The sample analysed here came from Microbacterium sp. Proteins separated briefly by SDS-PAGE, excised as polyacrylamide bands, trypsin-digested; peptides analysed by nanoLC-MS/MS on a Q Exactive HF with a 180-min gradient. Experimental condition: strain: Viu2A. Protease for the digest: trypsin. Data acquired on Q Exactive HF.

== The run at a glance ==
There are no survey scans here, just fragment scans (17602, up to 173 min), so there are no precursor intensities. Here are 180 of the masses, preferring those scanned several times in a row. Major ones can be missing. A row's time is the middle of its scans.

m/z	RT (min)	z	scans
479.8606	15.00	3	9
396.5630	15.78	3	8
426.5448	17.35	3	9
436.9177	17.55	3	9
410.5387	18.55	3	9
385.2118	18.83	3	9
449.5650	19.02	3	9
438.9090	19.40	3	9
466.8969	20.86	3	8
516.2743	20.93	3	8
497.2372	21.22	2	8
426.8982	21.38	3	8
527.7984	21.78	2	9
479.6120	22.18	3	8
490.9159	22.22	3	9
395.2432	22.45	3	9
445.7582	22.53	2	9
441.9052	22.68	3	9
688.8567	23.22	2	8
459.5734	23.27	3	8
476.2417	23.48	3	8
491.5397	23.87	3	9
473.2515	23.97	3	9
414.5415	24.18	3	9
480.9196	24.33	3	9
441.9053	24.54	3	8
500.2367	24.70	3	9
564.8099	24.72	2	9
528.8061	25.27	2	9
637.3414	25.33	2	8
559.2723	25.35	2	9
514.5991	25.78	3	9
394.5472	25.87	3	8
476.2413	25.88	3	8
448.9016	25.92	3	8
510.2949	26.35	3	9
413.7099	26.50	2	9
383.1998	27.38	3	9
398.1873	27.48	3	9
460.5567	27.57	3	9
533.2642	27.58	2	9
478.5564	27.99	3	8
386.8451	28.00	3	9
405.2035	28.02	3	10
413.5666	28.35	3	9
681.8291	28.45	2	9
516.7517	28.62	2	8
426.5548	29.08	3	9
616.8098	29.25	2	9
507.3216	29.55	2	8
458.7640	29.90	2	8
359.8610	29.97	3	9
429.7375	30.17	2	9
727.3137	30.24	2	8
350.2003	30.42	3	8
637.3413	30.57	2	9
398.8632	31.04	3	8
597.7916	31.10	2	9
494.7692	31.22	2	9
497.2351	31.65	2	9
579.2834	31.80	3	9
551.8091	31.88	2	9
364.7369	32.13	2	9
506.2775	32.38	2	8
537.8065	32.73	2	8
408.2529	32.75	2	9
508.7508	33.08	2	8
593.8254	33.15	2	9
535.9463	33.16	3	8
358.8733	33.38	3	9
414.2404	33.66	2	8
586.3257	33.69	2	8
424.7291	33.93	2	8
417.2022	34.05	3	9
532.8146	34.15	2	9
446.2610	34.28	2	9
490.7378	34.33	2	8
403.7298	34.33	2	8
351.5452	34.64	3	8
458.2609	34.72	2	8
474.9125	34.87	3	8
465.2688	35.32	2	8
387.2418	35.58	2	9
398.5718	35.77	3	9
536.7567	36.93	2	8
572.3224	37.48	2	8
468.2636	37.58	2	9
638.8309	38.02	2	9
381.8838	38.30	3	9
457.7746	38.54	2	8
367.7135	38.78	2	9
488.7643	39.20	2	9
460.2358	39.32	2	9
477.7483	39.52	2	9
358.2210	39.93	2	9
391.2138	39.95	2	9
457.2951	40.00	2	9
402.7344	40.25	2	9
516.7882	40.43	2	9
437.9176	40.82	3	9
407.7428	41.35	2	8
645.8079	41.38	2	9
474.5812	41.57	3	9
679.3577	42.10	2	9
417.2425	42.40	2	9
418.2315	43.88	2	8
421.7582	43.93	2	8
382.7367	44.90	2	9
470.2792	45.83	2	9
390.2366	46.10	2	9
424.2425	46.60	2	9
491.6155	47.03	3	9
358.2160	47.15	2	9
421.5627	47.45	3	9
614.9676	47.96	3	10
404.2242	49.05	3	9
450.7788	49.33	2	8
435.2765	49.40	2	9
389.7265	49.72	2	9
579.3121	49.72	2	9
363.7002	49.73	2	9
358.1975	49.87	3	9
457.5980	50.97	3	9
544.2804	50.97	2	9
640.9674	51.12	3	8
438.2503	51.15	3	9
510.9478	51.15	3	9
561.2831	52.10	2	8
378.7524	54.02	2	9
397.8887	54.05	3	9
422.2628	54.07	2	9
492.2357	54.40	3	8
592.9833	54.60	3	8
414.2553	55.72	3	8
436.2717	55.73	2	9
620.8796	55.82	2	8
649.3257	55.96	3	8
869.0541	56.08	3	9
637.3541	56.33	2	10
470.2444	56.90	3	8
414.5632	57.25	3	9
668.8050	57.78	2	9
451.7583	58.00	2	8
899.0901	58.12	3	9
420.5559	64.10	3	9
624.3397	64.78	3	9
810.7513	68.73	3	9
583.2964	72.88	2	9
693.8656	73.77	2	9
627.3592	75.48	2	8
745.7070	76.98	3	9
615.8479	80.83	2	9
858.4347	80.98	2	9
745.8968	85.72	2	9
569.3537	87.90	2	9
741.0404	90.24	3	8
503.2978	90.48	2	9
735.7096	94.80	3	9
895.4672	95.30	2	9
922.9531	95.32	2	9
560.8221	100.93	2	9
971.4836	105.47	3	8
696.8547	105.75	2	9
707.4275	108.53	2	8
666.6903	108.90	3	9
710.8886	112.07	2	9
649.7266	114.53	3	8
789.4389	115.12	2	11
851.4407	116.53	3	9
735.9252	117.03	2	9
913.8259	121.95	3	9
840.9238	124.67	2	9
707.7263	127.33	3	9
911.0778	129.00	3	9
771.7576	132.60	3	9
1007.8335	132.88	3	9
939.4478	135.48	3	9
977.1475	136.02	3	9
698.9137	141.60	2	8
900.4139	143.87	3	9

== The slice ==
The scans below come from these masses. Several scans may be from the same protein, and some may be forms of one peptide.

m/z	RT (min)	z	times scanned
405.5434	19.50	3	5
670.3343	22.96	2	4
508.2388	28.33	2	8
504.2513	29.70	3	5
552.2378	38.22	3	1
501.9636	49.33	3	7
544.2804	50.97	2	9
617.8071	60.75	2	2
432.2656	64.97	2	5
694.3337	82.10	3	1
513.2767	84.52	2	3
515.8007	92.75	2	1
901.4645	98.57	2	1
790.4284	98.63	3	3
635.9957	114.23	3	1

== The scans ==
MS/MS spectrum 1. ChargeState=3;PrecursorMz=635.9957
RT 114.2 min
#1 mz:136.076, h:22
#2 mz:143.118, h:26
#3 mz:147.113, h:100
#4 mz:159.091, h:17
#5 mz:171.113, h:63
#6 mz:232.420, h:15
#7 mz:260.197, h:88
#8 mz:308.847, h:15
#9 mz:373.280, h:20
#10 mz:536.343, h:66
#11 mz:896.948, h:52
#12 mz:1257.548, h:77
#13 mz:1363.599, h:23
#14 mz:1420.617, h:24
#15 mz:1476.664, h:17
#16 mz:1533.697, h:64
Candidate peptides:
  LGGDDWDQRLVDYLIK 0.90
From: Molecular chaperone DnaK (dnaK, A0ACD4B5A9, Microbacterium maritypicum)
Interpreted peaks:
- 136.076: Y immonium
- 143.118: a(2)
- 147.113: y(1)
- 159.091: W immonium
- 171.113: b(2)
- 260.197: y(2)
- 373.280: y(3)
- 536.343: y(4)
- 896.948: y(15)++
- 1533.697: b(13)

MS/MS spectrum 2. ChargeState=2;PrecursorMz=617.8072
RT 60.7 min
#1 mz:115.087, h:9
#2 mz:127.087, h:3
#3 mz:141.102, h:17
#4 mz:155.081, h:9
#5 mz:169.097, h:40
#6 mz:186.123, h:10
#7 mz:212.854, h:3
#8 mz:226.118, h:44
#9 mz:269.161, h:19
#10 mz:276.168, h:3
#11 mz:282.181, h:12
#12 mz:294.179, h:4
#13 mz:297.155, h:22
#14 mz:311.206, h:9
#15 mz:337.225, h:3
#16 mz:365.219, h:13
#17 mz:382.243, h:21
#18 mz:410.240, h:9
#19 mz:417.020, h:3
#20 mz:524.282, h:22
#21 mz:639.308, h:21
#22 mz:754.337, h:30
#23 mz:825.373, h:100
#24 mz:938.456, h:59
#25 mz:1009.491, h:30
Candidate peptides:
  AGPALADDFTTR 0.99
From: ABC transporter substrate-binding protein (PWF71_04510, A0AAJ5VCV5, Microbacterium maritypicum)
Interpreted peaks:
- 127.087: int. GP-CO
- 141.102: int. PA-CO
- 155.081: int. GP
- 169.097: int. PA
- 226.118: b(3)
- 269.161: a(4)
- 276.168: y(2)
- 282.181: int. PAL
- 297.155: b(4)
- 382.243: a(5)
- 410.240: b(5)
- 524.282: y(4)
- 639.308: y(5)
- 754.337: y(6)
- 825.373: y(7)
- 938.456: y(8)
- 1009.491: y(9)

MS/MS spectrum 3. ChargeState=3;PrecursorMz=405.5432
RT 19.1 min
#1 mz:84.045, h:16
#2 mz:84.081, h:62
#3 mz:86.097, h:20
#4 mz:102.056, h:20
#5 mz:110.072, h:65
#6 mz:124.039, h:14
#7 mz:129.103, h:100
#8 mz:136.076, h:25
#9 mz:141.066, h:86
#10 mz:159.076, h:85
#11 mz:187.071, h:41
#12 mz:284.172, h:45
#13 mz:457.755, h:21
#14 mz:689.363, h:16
Candidate peptides:
  GENPKEYLHK 0.90
From: Dehydrogenase (MLI01_18460, A0A4Y4B5A4, Microbacterium maritypicum)
Interpreted peaks:
- 84.045: E-H2O immonium
- 84.081: K-NH3 immonium
- 86.097: L/I immonium
- 102.056: E immonium
- 110.072: H immonium
- 129.103: y(1)-H2O
- 136.076: Y immonium
- 159.076: a(2)
- 187.071: b(2)
- 284.172: y(2)
- 457.755: y(7)++
- 689.363: y(5)

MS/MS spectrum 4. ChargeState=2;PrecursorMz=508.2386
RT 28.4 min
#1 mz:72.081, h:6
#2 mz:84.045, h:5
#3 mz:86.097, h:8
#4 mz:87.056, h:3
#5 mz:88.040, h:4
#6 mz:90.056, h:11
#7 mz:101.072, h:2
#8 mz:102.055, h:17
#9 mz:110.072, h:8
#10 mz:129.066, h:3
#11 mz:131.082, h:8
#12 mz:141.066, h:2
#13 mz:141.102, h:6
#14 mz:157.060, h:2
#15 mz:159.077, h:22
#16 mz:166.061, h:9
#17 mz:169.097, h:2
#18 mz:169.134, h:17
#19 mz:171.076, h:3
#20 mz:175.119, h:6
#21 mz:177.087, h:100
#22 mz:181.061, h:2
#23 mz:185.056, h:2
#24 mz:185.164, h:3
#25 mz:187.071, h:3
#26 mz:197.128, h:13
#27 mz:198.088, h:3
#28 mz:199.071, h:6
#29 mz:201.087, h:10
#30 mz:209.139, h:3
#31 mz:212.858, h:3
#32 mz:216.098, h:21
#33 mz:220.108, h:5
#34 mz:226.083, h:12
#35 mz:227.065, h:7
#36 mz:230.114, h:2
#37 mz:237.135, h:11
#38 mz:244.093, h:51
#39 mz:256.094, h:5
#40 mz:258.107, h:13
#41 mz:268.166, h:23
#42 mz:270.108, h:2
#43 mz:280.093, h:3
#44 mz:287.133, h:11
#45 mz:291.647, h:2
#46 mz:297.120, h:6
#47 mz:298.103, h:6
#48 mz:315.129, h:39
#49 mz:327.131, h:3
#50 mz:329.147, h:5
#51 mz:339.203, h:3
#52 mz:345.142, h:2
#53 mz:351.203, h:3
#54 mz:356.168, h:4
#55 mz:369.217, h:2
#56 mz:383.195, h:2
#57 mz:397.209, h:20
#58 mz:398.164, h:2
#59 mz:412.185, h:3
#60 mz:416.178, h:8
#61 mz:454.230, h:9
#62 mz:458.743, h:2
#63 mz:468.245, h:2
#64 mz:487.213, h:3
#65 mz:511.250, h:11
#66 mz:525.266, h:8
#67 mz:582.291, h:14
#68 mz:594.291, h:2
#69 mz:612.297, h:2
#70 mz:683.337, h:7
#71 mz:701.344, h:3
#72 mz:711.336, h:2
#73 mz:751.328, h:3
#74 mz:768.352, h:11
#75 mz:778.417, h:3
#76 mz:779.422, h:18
Candidate peptides:
  NEAPVAEGASA 0.99
From: 30S ribosomal protein S3 (rpsC, A0ACD4B4N2, Microbacterium maritypicum)
Interpreted peaks:
- 72.081: V immonium
- 84.045: E-H2O immonium
- 87.056: a(1)
- 90.056: y(1)
- 101.072: int. GA-CO
- 102.055: E immonium
- 129.066: int. GA
- 141.102: int. AP-CO
- 159.077: y(2)-H2O
- 169.097: int. AP
- 169.134: int. PV-CO
- 177.087: y(2)
- 187.071: int. EG
- 197.128: int. PV
- 201.087: int. EA
- 216.098: a(2)
- 226.083: b(2)-H2O
- 227.065: b(2)-NH3
- 230.114: y(3)-H2O
- 244.093: b(2)
- 258.107: int. AEG
- 268.166: int. APV
- 287.133: a(3)
- 297.120: b(3)-H2O
- 298.103: b(3)-NH3
- 315.129: b(3)
- 329.147: int. AEGA
- 339.203: int. APVA
- 345.142: int. EGAS
- 397.209: int. EAPV
- 412.185: b(4)
- 416.178: y(5)-H2O
- 454.230: int. PVAEG
- 487.213: y(6)-H2O
- 511.250: b(5)
- 525.266: int. PVAEGA
- 582.291: b(6)
- 683.337: y(8)-H2O
- 701.344: y(8)
- 711.336: b(7)
- 751.328: b(8)-NH3
- 768.352: b(8)

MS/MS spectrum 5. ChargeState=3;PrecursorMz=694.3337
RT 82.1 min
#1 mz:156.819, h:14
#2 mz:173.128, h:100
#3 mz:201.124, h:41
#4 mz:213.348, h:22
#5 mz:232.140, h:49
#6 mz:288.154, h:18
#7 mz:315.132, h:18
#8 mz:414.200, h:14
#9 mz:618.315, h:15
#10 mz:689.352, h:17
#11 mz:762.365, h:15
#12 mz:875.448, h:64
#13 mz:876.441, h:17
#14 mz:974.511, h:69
Candidate peptides:
  SLSADGEGRFDSAVASLADGR 0.90
From: Aminoglycoside phosphotransferase domain-containing protein (MLI01_17330, A0A4Y4B521, Microbacterium maritypicum)
Interpreted peaks:
- 173.128: a(2)
- 201.124: b(2)
- 232.140: y(2)
- 288.154: b(3)
- 618.315: y(6)
- 689.352: y(7)

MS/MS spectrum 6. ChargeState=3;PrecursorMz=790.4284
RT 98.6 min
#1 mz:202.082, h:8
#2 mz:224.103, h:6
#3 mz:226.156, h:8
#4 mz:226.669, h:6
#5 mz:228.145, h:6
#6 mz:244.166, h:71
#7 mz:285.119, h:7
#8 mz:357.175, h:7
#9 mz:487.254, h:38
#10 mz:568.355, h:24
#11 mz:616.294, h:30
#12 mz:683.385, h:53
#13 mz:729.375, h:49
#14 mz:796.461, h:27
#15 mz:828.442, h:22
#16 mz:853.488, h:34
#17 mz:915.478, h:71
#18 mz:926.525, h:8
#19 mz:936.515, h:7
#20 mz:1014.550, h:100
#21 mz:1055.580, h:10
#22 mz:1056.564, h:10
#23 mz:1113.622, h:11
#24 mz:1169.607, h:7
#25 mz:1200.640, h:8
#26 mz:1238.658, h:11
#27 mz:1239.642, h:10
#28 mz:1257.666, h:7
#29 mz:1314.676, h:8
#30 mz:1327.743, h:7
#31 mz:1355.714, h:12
Candidate peptides:
  ARAVGIDLGTTNSVVSVLEGGEPK 0.99
From: Molecular chaperone DnaK (dnaK, A0ACD4B5A9, Microbacterium maritypicum)
Interpreted peaks:
- 202.082: int. NS
- 226.156: y(2)-H2O
- 228.145: b(2)
- 244.166: y(2)
- 357.175: int. LEGG
- 487.254: y(5)
- 568.355: b(6)
- 616.294: y(6)
- 683.385: b(7)
- 729.375: y(7)
- 796.461: b(8)
- 828.442: y(8)
- 853.488: b(9)
- 915.478: y(9)
- 936.515: b(10)-H2O
- 1014.550: y(10)
- 1055.580: b(11)
- 1113.622: y(11)
- 1169.607: b(12)
- 1200.640: y(12)
- 1238.658: b(13)-H2O
- 1239.642: b(13)-NH3
- 1314.676: y(13)
- 1355.714: b(14)

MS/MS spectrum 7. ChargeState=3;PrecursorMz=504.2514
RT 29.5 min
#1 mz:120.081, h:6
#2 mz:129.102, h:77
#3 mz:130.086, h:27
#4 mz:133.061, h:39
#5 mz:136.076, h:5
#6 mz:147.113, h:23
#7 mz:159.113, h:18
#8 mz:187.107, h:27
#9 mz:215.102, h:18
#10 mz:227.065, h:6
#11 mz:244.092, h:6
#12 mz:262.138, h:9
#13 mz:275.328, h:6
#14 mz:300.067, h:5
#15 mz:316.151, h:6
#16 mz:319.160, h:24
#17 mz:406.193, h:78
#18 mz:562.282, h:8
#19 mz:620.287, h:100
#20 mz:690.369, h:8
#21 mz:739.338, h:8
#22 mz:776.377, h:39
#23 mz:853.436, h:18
Candidate peptides:
  QFKETTGVDVSGDK 0.90
From: Molecular chaperone DnaK (dnaK, A0ACD4B5A9, Microbacterium maritypicum)
Interpreted peaks:
- 120.081: F immonium
- 129.102: y(1)-H2O
- 130.086: y(1)-NH3
- 147.113: y(1)
- 159.113: int. VS-CO
- 187.107: int. VS
- 215.102: int. VD
- 262.138: y(2)
- 319.160: y(3)
- 406.193: y(4)
- 620.287: y(6)
- 776.377: y(8)

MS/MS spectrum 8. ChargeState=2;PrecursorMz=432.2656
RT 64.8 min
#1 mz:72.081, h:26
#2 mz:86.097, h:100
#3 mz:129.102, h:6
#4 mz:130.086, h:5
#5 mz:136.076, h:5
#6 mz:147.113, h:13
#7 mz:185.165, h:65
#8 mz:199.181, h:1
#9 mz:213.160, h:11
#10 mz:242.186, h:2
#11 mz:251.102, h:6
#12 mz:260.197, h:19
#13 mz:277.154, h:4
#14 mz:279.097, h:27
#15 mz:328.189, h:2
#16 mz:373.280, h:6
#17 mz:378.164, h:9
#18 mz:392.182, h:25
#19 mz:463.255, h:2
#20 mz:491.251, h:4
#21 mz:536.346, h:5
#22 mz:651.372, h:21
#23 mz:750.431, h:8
Compared with scan 1, this peptide measures about 1042.45 Da lighter. Recurring here: that scan's y(1), y(2), y(3) and y(4). Shifted by that mass: that scan's b(13) to 491.251 (b(4) here).
Candidate peptides:
  LVDYLIK 0.99
From: Molecular chaperone DnaK (dnaK, A0ACD4B5A9, Microbacterium maritypicum)
Interpreted peaks:
- 72.081: V immonium
- 86.097: L/I immonium
- 129.102: y(1)-H2O
- 130.086: y(1)-NH3
- 136.076: Y immonium
- 147.113: y(1)
- 185.165: a(2)
- 213.160: b(2)
- 242.186: y(2)-H2O
- 251.102: int. DY-CO
- 260.197: y(2)
- 277.154: int. YL
- 279.097: int. DY
- 328.189: b(3)
- 373.280: y(3)
- 378.164: int. VDY
- 392.182: int. DYL
- 463.255: a(4)
- 491.251: b(4)
- 536.346: y(4)
- 651.372: y(5)

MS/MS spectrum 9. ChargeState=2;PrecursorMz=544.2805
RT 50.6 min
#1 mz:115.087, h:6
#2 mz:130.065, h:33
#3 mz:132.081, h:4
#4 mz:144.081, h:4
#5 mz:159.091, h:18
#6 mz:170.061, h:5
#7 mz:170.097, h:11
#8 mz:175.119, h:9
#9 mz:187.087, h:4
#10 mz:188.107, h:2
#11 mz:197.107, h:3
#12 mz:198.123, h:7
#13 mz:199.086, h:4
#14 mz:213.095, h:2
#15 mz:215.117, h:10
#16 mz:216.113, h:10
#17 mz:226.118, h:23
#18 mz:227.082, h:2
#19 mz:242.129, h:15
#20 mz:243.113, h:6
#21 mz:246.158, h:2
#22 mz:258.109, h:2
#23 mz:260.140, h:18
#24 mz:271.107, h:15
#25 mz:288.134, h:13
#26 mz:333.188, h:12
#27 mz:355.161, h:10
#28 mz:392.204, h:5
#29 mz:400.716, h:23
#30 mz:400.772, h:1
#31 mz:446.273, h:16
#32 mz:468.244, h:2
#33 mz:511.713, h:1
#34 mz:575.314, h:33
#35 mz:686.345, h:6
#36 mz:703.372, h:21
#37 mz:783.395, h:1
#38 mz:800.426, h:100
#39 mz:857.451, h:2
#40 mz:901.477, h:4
Candidate peptides:
  WTPQEISAR 0.99
From: Molecular chaperone DnaK (dnaK, A0ACD4B5A9, Microbacterium maritypicum)
Interpreted peaks:
- 159.091: W immonium
- 175.119: y(1)
- 198.123: int. PQ-CO
- 226.118: int. PQ
- 246.158: y(2)
- 258.109: int. QE
- 260.140: a(2)
- 288.134: b(2)
- 333.188: y(3)
- 355.161: int. PQE
- 392.204: y(7)-NH3++
- 400.716: y(7)++
- 446.273: y(4)
- 468.244: int. PQEI
- 575.314: y(5)
- 686.345: y(6)-NH3
- 703.372: y(6)
- 783.395: y(7)-NH3
- 800.426: y(7)
- 901.477: y(8)

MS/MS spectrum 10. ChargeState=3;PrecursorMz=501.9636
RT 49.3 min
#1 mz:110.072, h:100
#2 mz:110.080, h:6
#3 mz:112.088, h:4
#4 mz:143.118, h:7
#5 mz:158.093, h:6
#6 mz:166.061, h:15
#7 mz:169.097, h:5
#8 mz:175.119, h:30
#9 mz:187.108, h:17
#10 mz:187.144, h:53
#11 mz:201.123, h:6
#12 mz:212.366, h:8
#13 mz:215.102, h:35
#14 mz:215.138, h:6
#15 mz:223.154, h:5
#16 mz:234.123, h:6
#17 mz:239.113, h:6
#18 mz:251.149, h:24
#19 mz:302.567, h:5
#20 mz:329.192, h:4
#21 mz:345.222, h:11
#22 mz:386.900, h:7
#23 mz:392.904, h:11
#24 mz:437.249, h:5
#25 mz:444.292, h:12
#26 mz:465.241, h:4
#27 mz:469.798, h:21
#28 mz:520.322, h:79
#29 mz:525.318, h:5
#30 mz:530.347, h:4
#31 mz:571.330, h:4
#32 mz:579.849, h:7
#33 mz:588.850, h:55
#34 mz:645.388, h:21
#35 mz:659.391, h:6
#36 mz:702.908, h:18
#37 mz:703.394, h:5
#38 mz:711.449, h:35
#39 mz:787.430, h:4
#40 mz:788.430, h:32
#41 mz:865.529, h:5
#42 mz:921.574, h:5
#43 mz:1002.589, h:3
Candidate peptides:
  VDIHTARPGIVIGR 0.99
From: 30S ribosomal protein S3 (rpsC, A0ACD4B4N2, Microbacterium maritypicum)
Interpreted peaks:
- 110.072: H immonium
- 112.088: R-NH3 immonium
- 158.093: y(1)-NH3
- 175.119: y(1)
- 187.108: a(2)
- 215.102: b(2)
- 223.154: int. IH-CO
- 239.113: int. HT
- 251.149: int. IH
- 329.192: int. TAR
- 345.222: y(3)
- 392.904: y(11)+++
- 437.249: a(4)
- 444.292: y(4)
- 465.241: b(4)
- 469.798: y(9)++
- 520.322: y(10)++
- 571.330: b(11)-H2O++
- 579.849: y(11)-H2O++
- 588.850: y(11)++
- 645.388: y(12)++
- 702.908: y(13)++
- 711.449: y(7)

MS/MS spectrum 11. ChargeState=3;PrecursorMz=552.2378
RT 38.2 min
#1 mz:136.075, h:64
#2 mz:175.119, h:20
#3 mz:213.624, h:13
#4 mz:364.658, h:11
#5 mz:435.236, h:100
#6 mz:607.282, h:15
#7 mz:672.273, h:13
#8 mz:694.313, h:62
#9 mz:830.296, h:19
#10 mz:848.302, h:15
Candidate peptides:
  YSDHDETLSGDPYR 0.90
From: 1,4-alpha-glucan branching protein GlgB (glgB, A0ACD4B1G8, Microbacterium maritypicum)
Interpreted peaks:
- 136.075: Y immonium
- 175.119: y(1)
- 435.236: y(3)
- 607.282: y(5)
- 694.313: y(6)
- 830.296: b(7)-H2O
- 848.302: b(7)

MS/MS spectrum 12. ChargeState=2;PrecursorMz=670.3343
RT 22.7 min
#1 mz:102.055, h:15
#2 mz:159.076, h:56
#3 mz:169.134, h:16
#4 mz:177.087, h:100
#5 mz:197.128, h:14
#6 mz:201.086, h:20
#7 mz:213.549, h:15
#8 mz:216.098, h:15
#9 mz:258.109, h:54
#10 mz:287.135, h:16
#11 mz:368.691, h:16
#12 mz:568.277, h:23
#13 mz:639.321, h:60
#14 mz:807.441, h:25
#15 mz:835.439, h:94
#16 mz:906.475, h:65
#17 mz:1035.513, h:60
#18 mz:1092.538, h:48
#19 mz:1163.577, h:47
Against scan 4, the neutral mass is about 324.19 Da heavier. The peaks in common include that scan's y(2). Moved by the same mass: that scan's b(2) to 568.277 (b(5) here), b(3) to 639.321 (b(6) here), b(5) to 835.439 (b(8) here), b(6) to 906.475 (b(9) here), b(7) to 1035.513 (b(10) here).
Candidate peptides:
  APRNEAPVAEGASA 0.99
From: 30S ribosomal protein S3 (rpsC, A0ACD4B4N2, Microbacterium maritypicum)
Interpreted peaks:
- 102.055: E immonium
- 159.076: y(2)-H2O
- 169.134: int. PV-CO
- 177.087: y(2)
- 197.128: int. PV
- 201.086: int. EA
- 216.098: int. GAS
- 258.109: int. AEG
- 287.135: y(4)-H2O
- 368.691: b(7)++
- 568.277: b(5)
- 639.321: b(6)
- 807.441: a(8)
- 835.439: b(8)
- 906.475: b(9)
- 1035.513: b(10)
- 1092.538: b(11)
- 1163.577: b(12)

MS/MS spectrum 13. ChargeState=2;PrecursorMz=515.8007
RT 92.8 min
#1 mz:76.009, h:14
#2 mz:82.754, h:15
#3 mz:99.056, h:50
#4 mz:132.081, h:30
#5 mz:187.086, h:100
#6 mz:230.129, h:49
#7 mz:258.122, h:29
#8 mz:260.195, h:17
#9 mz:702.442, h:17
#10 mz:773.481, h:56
Candidate peptides:
  AWALDTIIK 0.90
From: Deoxyribose-phosphate aldolase (deoC, A0ACD4BAI1, Microbacterium maritypicum)
Interpreted peaks:
- 230.129: a(2)
- 258.122: b(2)
- 260.195: y(2)
- 702.442: y(6)
- 773.481: y(7)

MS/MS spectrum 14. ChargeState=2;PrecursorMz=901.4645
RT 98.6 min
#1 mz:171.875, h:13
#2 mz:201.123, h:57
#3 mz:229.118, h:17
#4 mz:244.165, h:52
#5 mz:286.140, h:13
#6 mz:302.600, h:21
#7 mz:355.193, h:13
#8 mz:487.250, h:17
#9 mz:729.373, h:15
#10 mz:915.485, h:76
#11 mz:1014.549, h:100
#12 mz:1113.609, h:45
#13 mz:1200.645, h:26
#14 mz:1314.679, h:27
Against scan 6, this peptide measures about 567.35 Da lighter. The peaks in common include scan 6's y(2), y(5), y(7), y(9), y(10), y(11), y(12) and y(13). Shifted by that mass: scan 6's b(8) to 229.118 (b(2) here), b(9) to 286.140 (b(3) here).
Candidate peptides:
  DLGTTNSVVSVLEGGEPK 0.99
From: Molecular chaperone DnaK (dnaK, A0ACD4B5A9, Microbacterium maritypicum)
Interpreted peaks:
- 201.123: a(2)
- 229.118: b(2)
- 244.165: y(2)
- 286.140: b(3)
- 355.193: y(3)-H2O
- 487.250: y(5)
- 729.373: y(7)
- 915.485: y(9)
- 1014.549: y(10)
- 1113.609: y(11)
- 1200.645: y(12)
- 1314.679: y(13)

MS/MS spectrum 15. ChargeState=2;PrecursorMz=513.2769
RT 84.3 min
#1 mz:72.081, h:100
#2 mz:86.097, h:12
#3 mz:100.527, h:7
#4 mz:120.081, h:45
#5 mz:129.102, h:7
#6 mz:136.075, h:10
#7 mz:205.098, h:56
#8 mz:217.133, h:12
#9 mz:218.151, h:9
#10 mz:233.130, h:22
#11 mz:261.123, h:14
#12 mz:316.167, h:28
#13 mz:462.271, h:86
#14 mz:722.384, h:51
Candidate peptides:
  FGVPYPFAK 0.99
From: Aminopeptidase N (pepN, A0AAD4A065, Microbacterium maritypicum)
Interpreted peaks:
- 72.081: V immonium
- 120.081: F immonium
- 129.102: y(1)-H2O
- 136.075: Y immonium
- 205.098: b(2)
- 218.151: y(2)
- 233.130: int. PY-CO
- 261.123: int. PY
- 316.167: int. PFA
- 462.271: y(4)
- 722.384: y(6)

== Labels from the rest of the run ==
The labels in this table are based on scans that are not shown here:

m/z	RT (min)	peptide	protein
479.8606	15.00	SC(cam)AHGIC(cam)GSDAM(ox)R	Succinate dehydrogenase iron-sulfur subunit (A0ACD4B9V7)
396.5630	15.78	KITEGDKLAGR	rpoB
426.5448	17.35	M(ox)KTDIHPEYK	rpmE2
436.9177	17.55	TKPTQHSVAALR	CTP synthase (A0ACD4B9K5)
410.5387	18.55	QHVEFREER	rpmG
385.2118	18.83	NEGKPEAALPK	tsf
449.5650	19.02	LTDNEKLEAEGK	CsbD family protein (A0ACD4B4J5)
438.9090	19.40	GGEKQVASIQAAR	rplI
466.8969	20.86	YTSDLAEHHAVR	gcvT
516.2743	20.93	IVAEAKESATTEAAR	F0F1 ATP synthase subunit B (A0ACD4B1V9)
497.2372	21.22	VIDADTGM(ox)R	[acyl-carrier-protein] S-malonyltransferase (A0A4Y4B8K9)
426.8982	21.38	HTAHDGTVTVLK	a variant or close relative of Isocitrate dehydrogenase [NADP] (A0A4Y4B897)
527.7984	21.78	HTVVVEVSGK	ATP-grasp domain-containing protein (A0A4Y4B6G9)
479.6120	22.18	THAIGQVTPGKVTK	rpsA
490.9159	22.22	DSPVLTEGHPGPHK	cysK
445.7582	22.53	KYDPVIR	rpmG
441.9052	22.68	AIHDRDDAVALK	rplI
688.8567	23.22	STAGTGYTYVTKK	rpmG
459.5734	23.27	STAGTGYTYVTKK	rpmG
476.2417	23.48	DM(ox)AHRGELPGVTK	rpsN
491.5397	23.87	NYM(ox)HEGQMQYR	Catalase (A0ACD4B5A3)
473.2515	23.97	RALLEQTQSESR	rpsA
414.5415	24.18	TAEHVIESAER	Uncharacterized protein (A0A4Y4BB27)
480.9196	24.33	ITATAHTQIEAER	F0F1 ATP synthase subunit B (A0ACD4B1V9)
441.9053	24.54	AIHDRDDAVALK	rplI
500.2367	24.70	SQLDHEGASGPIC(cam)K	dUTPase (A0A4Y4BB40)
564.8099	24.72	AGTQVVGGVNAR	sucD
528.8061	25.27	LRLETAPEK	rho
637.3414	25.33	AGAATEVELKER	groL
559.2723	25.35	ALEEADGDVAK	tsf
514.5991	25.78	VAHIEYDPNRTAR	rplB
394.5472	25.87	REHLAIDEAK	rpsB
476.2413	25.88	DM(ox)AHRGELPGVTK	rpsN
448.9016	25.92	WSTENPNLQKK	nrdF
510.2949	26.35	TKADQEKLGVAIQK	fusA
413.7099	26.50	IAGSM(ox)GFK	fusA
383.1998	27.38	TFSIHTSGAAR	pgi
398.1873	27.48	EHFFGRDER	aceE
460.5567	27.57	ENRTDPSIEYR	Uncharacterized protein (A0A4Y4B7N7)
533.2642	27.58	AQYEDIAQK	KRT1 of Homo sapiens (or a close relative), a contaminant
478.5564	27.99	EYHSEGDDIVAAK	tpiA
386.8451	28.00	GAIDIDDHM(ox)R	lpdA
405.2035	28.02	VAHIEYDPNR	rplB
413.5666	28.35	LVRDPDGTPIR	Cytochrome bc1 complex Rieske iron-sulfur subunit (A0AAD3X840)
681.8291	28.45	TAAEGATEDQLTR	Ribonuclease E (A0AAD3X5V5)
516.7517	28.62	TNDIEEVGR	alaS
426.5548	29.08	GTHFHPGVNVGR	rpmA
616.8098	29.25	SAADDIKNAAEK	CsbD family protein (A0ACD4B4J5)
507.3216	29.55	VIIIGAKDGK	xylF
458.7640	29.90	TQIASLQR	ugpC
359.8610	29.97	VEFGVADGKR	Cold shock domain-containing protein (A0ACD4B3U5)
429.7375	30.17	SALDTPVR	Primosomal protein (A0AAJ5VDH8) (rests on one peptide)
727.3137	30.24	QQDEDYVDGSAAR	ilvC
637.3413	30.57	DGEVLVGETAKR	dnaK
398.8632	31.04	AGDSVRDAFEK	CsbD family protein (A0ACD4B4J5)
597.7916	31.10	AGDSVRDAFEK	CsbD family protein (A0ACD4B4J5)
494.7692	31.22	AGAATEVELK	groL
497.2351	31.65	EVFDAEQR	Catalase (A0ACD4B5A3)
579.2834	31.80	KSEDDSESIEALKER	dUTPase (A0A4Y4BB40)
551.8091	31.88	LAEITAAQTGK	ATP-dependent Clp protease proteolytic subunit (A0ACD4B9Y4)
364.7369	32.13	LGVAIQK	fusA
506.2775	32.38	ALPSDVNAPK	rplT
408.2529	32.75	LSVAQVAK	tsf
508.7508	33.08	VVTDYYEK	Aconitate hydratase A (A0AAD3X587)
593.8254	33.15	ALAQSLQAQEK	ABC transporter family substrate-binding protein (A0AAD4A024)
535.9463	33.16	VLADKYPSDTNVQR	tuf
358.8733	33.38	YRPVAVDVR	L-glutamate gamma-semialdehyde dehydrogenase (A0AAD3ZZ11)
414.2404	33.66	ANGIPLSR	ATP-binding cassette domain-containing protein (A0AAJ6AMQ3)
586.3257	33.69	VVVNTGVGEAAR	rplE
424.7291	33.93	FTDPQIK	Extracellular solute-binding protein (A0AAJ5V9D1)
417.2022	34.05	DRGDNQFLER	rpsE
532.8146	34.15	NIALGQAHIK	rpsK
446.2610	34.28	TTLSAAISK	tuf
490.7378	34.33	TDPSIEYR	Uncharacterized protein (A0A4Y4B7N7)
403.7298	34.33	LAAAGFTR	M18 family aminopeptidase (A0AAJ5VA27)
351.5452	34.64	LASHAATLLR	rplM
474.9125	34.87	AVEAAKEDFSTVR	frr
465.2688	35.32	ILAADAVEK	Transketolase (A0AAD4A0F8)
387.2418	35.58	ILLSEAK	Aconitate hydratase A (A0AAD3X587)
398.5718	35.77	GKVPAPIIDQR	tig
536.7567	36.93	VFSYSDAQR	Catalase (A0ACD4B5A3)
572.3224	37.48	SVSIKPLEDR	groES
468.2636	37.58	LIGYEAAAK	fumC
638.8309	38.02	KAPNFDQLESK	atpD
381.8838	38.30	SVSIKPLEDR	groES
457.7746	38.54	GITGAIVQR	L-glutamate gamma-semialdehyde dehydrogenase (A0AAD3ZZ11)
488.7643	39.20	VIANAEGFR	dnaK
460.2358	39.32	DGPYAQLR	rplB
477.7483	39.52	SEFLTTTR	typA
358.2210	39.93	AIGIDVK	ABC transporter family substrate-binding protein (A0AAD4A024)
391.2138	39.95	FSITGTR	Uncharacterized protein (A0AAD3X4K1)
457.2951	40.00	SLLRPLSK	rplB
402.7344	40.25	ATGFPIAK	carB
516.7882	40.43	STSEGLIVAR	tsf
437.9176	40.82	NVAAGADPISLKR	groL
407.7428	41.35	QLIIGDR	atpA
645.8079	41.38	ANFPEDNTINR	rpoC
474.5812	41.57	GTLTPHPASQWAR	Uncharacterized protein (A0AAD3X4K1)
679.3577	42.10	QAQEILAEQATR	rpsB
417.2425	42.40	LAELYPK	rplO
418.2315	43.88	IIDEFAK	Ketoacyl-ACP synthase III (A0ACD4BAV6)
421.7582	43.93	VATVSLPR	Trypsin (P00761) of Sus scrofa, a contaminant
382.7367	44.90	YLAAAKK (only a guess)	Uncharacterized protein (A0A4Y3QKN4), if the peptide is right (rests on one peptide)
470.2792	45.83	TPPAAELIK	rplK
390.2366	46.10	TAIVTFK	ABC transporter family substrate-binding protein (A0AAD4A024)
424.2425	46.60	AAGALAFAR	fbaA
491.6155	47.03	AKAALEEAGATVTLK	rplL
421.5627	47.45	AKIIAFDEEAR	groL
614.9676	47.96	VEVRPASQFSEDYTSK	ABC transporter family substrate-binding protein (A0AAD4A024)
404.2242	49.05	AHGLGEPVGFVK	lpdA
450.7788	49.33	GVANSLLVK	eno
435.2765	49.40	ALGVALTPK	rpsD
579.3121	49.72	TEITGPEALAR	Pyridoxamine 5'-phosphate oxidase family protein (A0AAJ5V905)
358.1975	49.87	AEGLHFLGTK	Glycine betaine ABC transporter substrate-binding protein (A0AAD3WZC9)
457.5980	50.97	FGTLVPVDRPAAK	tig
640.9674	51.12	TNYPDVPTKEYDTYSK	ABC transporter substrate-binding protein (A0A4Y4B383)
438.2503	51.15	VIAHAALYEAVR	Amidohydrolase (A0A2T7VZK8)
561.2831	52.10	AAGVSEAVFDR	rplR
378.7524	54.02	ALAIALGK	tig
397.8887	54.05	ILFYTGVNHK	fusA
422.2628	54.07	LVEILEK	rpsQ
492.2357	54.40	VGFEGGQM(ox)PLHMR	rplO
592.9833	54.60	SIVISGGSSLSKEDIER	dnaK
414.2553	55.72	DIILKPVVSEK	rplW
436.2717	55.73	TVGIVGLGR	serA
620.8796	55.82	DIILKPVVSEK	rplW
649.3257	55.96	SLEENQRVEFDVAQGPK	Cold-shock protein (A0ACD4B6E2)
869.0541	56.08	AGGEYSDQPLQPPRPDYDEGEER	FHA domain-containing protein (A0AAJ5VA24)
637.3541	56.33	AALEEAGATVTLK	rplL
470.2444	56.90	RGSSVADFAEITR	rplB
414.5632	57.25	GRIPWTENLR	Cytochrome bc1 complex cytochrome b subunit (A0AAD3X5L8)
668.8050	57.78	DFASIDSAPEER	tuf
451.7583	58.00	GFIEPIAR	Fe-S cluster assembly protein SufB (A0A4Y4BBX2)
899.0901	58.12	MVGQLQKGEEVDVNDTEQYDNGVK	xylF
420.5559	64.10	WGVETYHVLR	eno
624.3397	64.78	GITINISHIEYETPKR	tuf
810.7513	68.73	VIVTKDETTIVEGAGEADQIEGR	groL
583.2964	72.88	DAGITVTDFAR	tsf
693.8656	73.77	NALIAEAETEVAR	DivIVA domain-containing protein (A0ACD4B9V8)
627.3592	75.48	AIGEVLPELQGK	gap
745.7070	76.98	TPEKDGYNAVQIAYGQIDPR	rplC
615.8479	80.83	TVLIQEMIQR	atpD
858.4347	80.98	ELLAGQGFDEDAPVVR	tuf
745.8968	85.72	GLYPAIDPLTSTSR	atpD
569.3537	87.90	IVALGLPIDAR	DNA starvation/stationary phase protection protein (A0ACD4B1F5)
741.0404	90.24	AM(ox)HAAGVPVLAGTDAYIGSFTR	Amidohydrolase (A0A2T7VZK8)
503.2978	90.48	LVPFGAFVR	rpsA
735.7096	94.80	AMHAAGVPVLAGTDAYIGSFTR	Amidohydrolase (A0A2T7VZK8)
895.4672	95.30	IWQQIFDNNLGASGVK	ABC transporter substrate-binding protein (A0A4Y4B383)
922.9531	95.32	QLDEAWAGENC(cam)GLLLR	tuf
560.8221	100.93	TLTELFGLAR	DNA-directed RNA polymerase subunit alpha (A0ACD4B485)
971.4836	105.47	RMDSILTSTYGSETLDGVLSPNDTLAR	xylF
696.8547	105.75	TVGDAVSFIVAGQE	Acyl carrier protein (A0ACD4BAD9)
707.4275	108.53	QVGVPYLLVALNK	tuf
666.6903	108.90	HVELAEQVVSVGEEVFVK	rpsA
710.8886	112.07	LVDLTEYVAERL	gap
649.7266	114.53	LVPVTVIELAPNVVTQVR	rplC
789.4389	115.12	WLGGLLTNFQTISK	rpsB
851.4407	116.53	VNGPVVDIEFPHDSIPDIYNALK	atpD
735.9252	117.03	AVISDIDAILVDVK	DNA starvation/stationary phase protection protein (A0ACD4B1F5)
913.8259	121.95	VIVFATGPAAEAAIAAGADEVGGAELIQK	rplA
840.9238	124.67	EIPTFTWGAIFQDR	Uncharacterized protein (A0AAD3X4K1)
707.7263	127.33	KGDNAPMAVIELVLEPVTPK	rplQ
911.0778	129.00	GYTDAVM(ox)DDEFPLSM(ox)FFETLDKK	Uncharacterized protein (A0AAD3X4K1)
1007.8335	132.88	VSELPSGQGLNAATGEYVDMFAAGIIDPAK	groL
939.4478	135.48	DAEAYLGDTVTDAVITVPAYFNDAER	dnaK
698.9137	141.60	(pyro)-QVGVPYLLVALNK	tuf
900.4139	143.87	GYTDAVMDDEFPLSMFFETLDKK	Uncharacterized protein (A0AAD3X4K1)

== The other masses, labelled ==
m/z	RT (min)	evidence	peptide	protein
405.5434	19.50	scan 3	GENPKEYLHK	Dehydrogenase (A0A4Y4B5A4)
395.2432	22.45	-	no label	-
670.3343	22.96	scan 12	APRNEAPVAEGASA	rpsC
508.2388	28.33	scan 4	NEAPVAEGASA	rpsC
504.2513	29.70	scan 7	QFKETTGVDVSGDK	dnaK
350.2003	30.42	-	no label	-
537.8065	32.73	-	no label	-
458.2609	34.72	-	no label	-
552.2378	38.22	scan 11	YSDHDETLSGDPYR	glgB
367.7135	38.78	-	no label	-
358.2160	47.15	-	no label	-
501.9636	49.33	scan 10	VDIHTARPGIVIGR	rpsC
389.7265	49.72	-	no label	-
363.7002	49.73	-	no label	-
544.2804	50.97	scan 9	WTPQEISAR	dnaK
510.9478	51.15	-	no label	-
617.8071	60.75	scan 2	AGPALADDFTTR	ABC transporter substrate-binding protein (A0AAJ5VCV5)
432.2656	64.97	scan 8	LVDYLIK	dnaK
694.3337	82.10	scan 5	SLSADGEGRFDSAVASLADGR	Aminoglycoside phosphotransferase domain-containing protein (A0A4Y4B521)
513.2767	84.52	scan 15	FGVPYPFAK	pepN
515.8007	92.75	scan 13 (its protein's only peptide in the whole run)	AWALDTIIK	deoC (rests on one peptide)
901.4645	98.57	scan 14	DLGTTNSVVSVLEGGEPK	dnaK
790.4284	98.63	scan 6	ARAVGIDLGTTNSVVSVLEGGEPK	dnaK
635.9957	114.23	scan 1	LGGDDWDQRLVDYLIK	dnaK
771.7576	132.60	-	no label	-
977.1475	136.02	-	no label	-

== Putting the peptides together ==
- Scans 1, 6, 7, 8, 9 and 14: 6 peptides of Molecular chaperone DnaK (dnaK, A0ACD4B5A9, Microbacterium maritypicum). These scans cover residues 2-25, 86-94 and 203-232 of its 621 residues.
- Scans 4, 10 and 12: 3 peptides of 30S ribosomal protein S3 (rpsC, A0ACD4B4N2, Microbacterium maritypicum). These scans cover residues 70-83 and 238-251 of its 251 residues.